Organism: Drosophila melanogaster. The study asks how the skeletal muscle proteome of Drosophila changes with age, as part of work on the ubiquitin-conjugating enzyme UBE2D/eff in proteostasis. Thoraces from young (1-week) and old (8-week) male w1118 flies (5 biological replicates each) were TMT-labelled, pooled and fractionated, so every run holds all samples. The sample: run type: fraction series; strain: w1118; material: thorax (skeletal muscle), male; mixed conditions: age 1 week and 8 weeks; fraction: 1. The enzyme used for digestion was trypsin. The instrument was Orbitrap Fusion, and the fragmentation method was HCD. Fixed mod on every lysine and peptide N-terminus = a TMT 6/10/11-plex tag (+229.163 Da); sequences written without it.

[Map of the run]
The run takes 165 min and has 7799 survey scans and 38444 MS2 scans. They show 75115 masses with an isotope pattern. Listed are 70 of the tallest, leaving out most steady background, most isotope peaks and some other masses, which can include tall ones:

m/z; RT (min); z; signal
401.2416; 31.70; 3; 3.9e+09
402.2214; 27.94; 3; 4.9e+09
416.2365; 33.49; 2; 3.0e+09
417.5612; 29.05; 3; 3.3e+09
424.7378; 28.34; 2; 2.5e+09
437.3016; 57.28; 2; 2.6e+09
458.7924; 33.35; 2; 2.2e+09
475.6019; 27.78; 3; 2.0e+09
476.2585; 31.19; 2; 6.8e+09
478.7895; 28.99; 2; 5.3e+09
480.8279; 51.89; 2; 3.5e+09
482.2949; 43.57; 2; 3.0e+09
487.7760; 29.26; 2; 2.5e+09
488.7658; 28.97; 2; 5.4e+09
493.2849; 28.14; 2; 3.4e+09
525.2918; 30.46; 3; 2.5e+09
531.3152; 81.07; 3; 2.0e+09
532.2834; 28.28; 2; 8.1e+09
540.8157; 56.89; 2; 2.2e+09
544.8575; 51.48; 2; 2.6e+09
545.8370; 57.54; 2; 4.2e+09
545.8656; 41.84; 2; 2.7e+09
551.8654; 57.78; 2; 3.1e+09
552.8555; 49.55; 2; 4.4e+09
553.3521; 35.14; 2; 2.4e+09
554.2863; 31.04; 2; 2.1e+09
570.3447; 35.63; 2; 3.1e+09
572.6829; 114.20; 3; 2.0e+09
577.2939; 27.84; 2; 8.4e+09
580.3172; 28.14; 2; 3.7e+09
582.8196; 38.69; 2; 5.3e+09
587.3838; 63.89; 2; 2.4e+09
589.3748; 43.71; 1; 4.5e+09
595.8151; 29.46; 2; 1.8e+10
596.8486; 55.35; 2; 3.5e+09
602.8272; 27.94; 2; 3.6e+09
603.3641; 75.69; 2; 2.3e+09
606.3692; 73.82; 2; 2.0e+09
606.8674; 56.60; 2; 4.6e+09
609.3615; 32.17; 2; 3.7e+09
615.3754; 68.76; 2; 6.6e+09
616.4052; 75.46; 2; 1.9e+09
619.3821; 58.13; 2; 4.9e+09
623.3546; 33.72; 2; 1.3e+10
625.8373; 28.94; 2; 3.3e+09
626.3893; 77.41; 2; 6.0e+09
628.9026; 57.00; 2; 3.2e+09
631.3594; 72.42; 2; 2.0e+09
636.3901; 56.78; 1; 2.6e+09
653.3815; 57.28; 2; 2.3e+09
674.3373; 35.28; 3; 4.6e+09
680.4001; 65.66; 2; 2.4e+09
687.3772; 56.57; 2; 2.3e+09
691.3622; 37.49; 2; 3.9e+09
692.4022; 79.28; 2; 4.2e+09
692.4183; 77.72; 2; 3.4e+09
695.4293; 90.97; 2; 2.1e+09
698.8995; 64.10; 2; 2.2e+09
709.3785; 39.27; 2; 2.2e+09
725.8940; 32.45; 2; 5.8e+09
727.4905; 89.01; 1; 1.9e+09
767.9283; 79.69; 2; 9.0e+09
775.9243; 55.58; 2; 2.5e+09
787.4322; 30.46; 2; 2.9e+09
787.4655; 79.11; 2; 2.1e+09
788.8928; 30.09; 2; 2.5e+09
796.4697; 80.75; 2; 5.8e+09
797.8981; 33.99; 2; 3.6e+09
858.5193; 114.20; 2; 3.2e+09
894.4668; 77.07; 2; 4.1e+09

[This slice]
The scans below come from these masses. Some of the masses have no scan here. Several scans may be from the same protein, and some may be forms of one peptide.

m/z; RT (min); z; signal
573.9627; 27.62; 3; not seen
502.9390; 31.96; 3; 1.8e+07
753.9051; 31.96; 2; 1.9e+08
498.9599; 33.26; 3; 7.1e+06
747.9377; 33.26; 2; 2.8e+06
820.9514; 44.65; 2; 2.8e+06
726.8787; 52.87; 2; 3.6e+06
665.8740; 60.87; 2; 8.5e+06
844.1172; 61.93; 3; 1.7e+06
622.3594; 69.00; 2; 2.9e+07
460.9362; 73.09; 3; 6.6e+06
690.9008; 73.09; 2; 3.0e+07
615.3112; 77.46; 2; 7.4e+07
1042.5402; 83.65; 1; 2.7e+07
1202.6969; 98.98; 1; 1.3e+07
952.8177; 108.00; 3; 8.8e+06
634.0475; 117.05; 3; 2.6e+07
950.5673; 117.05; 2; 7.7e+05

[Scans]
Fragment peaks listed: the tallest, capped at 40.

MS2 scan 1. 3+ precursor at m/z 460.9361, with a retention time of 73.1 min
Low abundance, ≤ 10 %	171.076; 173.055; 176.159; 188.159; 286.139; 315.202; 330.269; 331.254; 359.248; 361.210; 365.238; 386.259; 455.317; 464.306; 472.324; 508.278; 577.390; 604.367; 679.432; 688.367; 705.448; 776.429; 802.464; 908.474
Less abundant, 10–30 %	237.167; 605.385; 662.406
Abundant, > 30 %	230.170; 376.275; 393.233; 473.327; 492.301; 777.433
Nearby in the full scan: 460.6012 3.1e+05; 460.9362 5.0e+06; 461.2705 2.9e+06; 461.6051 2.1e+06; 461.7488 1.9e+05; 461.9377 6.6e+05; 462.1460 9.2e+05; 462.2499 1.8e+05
Peptide candidates:
1) YVLGDMPK [99%]
Fragment matches:
376.275	y1
473.327	y2
237.167	y2(2+)
604.367	y3
393.233	b1
492.301	b2
605.385	b3
662.406	b4
777.433	b5
908.474	b6
359.248	y1-17
455.317	y2-18
365.238	a1
464.306	a2
577.390	a3
173.055	int. GD
286.139	int. LGD
230.170	whole tag

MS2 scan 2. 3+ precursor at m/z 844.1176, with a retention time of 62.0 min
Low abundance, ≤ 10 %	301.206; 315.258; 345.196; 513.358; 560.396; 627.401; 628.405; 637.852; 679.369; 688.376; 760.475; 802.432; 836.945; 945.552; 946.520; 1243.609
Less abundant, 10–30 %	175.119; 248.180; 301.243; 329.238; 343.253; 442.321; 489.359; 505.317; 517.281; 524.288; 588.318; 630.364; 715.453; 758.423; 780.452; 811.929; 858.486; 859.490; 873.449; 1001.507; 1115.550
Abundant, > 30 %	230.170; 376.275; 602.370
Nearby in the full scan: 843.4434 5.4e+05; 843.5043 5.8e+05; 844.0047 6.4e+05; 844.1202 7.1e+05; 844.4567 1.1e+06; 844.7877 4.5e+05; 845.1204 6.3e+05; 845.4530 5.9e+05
Peptide candidates:
1) ASEIQDQNQQTLTEIPEK [99%]
Fragment matches:
376.275	y1
505.317	y2
602.370	y3
715.453	y4
945.552	y6
301.206	b1
517.281	b3
630.364	b4
758.423	b5
873.449	b6
1001.507	b7
1115.550	b8
1243.609	b9
230.170	whole tag

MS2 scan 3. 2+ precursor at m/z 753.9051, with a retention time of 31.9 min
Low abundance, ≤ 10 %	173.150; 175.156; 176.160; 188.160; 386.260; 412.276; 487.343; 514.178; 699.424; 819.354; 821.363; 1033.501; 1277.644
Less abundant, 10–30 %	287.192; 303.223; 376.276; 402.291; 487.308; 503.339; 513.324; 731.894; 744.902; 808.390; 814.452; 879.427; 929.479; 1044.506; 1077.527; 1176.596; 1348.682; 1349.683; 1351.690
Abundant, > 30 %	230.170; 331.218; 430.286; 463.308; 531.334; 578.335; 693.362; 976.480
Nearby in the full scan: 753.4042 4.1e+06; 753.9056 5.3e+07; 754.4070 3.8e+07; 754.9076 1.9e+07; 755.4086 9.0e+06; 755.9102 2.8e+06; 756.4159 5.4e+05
Peptide candidates:
1) TVTPADDDSK [99%]
Fragment matches:
376.276	y1
463.308	y2
578.335	y3
693.362	y4
808.390	y5
879.427	y6
976.480	y7
1077.527	y8
1176.596	y9
331.218	b1
430.286	b2
531.334	b3
699.424	b5
814.452	b6
929.479	b7
1044.506	b8
412.276	b2-18
513.324	b3-18
303.223	a1
402.291	a2
503.339	a3
744.902	prec-18(2+)
514.178	int. PADDD
230.170	whole tag

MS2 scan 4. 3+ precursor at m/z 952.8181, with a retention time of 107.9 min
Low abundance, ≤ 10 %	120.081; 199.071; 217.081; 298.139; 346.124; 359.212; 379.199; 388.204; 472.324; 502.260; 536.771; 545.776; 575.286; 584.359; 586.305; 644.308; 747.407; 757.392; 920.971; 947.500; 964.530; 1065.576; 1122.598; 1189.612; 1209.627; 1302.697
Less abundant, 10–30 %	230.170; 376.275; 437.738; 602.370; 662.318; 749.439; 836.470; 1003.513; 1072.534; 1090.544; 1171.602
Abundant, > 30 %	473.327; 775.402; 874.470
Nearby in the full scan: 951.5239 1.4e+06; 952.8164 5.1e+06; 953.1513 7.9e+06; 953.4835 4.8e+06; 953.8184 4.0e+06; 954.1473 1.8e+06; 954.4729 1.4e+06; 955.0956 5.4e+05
Peptide candidates:
1) ESESLVESVLSEESGTQSFEPK [99%]
Fragment matches:
376.275	y1
473.327	y2
602.370	y3
749.439	y4
836.470	y5
964.530	y6
1065.576	y7
1122.598	y8
1209.627	y9
359.212	b1
575.286	b3
662.318	b4
775.402	b5
874.470	b6
1003.513	b7
1090.544	b8
1189.612	b9
1302.697	b10
584.359	y3-18
947.500	y6-17
644.308	b4-18
757.392	b5-18
1072.534	b8-18
1171.602	b9-18
747.407	a5
199.071	int. SE-18
217.081	int. SE
346.124	int. SEE
120.081	immonium F
230.170	whole tag

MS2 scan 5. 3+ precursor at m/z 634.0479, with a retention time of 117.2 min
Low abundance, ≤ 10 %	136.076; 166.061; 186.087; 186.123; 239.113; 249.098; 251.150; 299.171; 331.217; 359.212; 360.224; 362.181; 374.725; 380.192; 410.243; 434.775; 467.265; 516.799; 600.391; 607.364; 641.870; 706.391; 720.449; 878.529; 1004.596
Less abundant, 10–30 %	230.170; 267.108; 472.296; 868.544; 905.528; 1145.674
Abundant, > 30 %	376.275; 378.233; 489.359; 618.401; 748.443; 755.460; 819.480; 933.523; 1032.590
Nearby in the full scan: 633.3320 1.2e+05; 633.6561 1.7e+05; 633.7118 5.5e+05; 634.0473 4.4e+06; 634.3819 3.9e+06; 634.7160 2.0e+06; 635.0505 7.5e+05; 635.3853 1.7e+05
Peptide candidates:
1) ELYLANVIHELK [99%]
Fragment matches:
376.275	y1
489.359	y2
618.401	y3
755.460	y4
378.233	y4(2+)
868.544	y5
434.775	y5(2+)
359.212	b1
472.296	b2
748.443	b4
819.480	b5
933.523	b6
1032.590	b7
1145.674	b8
641.870	b9(2+)
706.391	b10(2+)
600.391	y3-18
331.217	a1
607.364	a3
720.449	a4
905.528	a6
1004.596	a7
186.087	int. AN
239.113	int. HE-28
249.098	int. HE-18
251.150	int. IH
267.108	int. HE
299.171	int. LAN
362.181	int. IHE-18
380.192	int. IHE
136.076	immonium Y
230.170	whole tag

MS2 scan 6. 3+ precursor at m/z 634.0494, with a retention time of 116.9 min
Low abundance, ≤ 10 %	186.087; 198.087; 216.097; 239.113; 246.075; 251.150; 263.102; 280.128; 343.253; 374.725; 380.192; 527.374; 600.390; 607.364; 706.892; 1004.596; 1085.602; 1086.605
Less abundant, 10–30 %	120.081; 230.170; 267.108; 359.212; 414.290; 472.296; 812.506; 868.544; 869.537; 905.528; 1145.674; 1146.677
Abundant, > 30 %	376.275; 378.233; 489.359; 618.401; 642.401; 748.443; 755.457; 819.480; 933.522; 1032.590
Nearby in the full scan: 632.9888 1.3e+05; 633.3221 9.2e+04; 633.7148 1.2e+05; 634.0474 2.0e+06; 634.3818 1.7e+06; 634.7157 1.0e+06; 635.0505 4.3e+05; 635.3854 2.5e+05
Same precursor as scan 5 and at about the same time. Recurring here: that scan's b7, b8, y1, y2, y3, y4, y4(2+) and y5.
Peptide candidates:
1) ELYLANVIHELK [99%]
Fragment matches:
376.275	y1
489.359	y2
618.401	y3
755.457	y4
378.233	y4(2+)
868.544	y5
359.212	b1
472.296	b2
748.443	b4
819.480	b5
933.522	b6
1032.590	b7
1145.674	b8
600.390	y3-18
607.364	a3
905.528	a6
1004.596	a7
186.087	int. AN
239.113	int. HE-28
251.150	int. IH
267.108	int. HE
380.192	int. IHE
230.170	whole tag
1146.677	b8 13C

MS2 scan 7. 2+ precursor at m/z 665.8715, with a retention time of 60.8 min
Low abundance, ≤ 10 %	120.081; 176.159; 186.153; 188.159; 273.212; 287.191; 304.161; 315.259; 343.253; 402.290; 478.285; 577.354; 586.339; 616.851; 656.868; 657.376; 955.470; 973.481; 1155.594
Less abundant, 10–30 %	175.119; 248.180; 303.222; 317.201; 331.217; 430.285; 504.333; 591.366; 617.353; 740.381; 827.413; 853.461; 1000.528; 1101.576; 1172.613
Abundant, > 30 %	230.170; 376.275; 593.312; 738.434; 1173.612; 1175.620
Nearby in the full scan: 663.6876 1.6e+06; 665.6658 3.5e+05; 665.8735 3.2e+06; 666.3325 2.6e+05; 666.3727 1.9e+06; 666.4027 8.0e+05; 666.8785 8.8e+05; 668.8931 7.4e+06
Peptide candidates:
1) TFDFSQK [99%]
Fragment matches:
376.275	y1
504.333	y2
591.366	y3
738.434	y4
853.461	y5
1000.528	y6
331.217	b1
478.285	b2
593.312	b3
740.381	b4
827.413	b5
955.470	b6
303.222	a1
656.868	prec-18(2+)
120.081	immonium F
230.170	whole tag
657.376	prec-18(2+) 13C

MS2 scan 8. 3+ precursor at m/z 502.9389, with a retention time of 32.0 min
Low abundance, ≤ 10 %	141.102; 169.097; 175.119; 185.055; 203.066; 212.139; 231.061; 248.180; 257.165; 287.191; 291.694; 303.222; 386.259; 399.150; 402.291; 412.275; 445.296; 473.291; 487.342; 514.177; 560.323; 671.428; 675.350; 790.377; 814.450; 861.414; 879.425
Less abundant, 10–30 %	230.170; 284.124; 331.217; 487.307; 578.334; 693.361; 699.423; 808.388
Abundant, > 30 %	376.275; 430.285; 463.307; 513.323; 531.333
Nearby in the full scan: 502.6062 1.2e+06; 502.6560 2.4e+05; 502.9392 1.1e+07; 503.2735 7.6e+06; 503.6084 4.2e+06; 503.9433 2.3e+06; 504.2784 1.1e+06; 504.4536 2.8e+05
Same neutral mass as scan 3, at another charge and at about the same time. Recurring here: scan 3's b5, b6, y1, y2, y3, y4, y5 and y6.
Peptide candidates:
1) TVTPADDDSK [99%]
Fragment matches:
376.275	y1
463.307	y2
578.334	y3
693.361	y4
808.388	y5
879.425	y6
331.217	b1
430.285	b2
531.333	b3
699.423	b5
814.450	b6
445.296	y2-18
560.323	y3-18
675.350	y4-18
790.377	y5-18
861.414	y6-18
412.275	b2-18
513.323	b3-18
303.222	a1
402.291	a2
671.428	a5
141.102	int. PA-28
169.097	int. PA
185.055	int. DS-18
203.066	int. DS
231.061	int. DD
284.124	int. PAD
399.150	int. PADD
514.177	int. PADDD
230.170	whole tag

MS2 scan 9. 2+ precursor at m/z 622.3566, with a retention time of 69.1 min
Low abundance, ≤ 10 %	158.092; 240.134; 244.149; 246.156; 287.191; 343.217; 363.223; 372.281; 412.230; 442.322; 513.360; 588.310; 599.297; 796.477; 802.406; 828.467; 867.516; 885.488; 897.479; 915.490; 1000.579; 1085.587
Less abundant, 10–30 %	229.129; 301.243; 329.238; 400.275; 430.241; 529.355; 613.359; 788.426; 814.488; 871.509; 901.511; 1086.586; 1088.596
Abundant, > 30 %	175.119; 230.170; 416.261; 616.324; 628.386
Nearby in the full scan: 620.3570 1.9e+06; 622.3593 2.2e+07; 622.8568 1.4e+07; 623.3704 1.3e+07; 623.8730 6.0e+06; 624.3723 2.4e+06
Peptide candidates:
1) GLLDPAAMAR [99%]
Fragment matches:
175.119	y1
246.156	y2
616.324	y6
287.191	b1
400.275	b2
513.360	b3
628.386	b4
796.477	b6
867.516	b7
158.092	y1-17
229.129	y2-17
599.297	y6-17
372.281	a2
240.134	int. PAA
230.170	whole tag

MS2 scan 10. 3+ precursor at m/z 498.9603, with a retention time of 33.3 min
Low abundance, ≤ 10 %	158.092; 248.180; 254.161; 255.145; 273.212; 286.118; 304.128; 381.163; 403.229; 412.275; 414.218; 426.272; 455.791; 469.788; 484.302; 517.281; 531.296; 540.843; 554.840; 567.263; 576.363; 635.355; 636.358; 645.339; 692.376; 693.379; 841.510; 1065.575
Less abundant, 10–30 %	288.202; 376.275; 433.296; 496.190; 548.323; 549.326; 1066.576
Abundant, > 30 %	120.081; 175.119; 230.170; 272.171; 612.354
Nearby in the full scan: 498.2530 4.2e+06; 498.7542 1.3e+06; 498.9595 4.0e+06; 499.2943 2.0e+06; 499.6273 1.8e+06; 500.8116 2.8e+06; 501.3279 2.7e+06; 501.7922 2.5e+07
Peptide candidates:
1) KYTSGLDPR [85%]
2) another sequence or form [15%]
Fragment matches:
175.119	y1
272.171	y2
426.272	b3(2+)
469.788	b4(2+)
554.840	b6(2+)
612.354	b7(2+)
158.092	y1-17
254.161	y2-18
255.145	y2-17
230.170	whole tag

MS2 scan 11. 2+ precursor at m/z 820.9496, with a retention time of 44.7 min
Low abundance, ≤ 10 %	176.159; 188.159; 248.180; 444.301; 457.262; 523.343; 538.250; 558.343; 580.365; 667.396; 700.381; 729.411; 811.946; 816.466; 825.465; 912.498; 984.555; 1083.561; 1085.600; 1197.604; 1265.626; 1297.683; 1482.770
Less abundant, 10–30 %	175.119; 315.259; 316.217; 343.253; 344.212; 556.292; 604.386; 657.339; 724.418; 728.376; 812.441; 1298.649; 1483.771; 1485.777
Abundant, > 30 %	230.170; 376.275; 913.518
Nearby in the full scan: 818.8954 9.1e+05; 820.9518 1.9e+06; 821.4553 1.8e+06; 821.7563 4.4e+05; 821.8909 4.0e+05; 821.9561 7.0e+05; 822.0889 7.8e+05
Peptide candidates:
1) LTNGNSTGSGFK [99%]
Fragment matches:
376.275	y1
523.343	y2
580.365	y3
667.396	y4
724.418	y5
825.465	y6
912.498	y7
1083.561	y9
1197.604	y10
1298.649	y11
343.253	b1
444.301	b2
558.343	b3
729.411	b5
1265.626	b11
315.259	a1
811.946	prec-18(2+)
812.441	prec-17(2+)
230.170	whole tag

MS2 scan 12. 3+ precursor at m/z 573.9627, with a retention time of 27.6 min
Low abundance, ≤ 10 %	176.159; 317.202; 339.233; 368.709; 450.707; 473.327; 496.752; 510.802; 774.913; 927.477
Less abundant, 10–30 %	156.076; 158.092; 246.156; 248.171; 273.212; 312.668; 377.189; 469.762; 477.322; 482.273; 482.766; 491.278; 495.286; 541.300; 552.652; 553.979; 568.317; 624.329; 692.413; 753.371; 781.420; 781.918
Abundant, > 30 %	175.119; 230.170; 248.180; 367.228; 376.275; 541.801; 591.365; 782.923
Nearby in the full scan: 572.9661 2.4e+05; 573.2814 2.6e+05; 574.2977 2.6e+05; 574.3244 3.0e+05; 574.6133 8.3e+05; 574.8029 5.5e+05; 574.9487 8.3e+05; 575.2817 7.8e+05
Peptide candidates:
1) HQEEM(ox)QTNTK [99%]
Fragment matches:
376.275	y1
477.322	y2
591.365	y3
692.413	y4
367.228	b1
495.286	b2
624.329	b3
312.668	b3(2+)
753.371	b4
377.189	b4(2+)
450.707	b5(2+)
339.233	a1
230.170	whole tag

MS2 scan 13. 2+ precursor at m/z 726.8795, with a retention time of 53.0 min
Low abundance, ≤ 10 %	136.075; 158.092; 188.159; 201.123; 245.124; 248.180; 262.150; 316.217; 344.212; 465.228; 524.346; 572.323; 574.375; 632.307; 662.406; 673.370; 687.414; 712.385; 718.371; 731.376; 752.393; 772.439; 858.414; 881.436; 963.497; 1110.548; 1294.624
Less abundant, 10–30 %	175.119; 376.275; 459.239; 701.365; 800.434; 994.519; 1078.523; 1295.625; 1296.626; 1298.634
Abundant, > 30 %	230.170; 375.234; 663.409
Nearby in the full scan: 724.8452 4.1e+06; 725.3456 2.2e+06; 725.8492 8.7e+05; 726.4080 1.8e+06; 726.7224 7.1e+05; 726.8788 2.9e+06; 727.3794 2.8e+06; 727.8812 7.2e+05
Peptide candidates:
1) NDIEVYDISR [99%]
Fragment matches:
175.119	y1
262.150	y2
375.234	y3
752.393	y6
881.436	y7
994.519	y8
344.212	b1
459.239	b2
572.323	b3
701.365	b4
800.434	b5
963.497	b6
1078.523	b7
158.092	y1-17
245.124	y2-17
316.217	a1
673.370	a4
772.439	a5
718.371	prec-17(2+)
201.123	int. IS
136.075	immonium Y
230.170	whole tag

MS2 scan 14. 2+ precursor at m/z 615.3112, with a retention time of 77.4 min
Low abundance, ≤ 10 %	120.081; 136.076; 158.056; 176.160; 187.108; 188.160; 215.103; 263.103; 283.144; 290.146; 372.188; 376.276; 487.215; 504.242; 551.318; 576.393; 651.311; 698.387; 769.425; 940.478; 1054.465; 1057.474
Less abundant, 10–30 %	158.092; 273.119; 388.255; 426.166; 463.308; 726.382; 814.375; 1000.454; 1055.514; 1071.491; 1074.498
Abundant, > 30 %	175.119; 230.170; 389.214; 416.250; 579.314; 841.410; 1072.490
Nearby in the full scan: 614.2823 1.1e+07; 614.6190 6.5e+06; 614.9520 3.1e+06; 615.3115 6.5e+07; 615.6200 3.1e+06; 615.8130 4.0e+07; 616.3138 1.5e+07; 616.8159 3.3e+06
Peptide candidates:
1) WYFDVDR [99%]
Fragment matches:
175.119	y1
290.146	y2
389.214	y3
504.242	y4
651.311	y5
814.375	y6
416.250	b1
579.314	b2
726.382	b3
841.410	b4
940.478	b5
1055.514	b6
158.092	y1-17
273.119	y2-17
372.188	y3-17
487.215	y4-17
388.255	a1
551.318	a2
698.387	a3
187.108	int. DV-28
215.103	int. DV
263.103	int. FD
426.166	int. YFD
120.081	immonium F
136.076	immonium Y
230.170	whole tag

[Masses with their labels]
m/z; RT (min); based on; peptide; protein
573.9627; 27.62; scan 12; HQEEM(ox)QTNTK; tacc
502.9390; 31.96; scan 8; TVTPADDDSK; Ppn
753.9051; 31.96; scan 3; TVTPADDDSK; Ppn
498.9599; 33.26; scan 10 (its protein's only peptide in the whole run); KYTSGLDPR; dre4 (rests on one peptide)
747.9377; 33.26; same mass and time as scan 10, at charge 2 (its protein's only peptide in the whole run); KYTSGLDPR; dre4 (rests on one peptide)
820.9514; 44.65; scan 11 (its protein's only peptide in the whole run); LTNGNSTGSGFK; Abl (rests on one peptide)
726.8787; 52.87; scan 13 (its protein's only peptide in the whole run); NDIEVYDISR; XNP (rests on one peptide)
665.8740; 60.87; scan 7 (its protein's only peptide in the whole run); TFDFSQK; Vps13D (rests on one peptide)
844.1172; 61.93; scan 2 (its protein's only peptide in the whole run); ASEIQDQNQQTLTEIPEK; Ulp1 (rests on one peptide)
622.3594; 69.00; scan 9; GLLDPAAMAR; Pfas
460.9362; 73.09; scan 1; YVLGDMPK; Pfas
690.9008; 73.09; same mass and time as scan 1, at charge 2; YVLGDMPK; Pfas
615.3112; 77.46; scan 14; WYFDVDR; Ppn
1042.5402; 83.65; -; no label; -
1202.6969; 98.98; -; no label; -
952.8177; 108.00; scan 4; ESESLVESVLSEESGTQSFEPK; tacc
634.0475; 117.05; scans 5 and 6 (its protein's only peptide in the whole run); ELYLANVIHELK; beta-Man (rests on one peptide)
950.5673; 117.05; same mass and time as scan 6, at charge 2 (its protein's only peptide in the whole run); ELYLANVIHELK; beta-Man (rests on one peptide)

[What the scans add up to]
- Scans 1 and 9: 2 peptides of Phosphoribosylformylglycinamidine synthase (Pfas, P35421). These scans cover residues 639-646 and 740-749 of its 1354 residues.
- Scans 3, 8 and 14: 2 peptides of Papilin (Ppn, Q868Z9). These scans cover residues 610-619 and 1687-1693 of its 2898 residues.
- Scans 4 and 12: 2 peptides of Transforming acidic coiled-coil protein, isoform K (tacc, A0A0B4JD97). These scans cover residues 337-358 and 373-382 of its 1322 residues.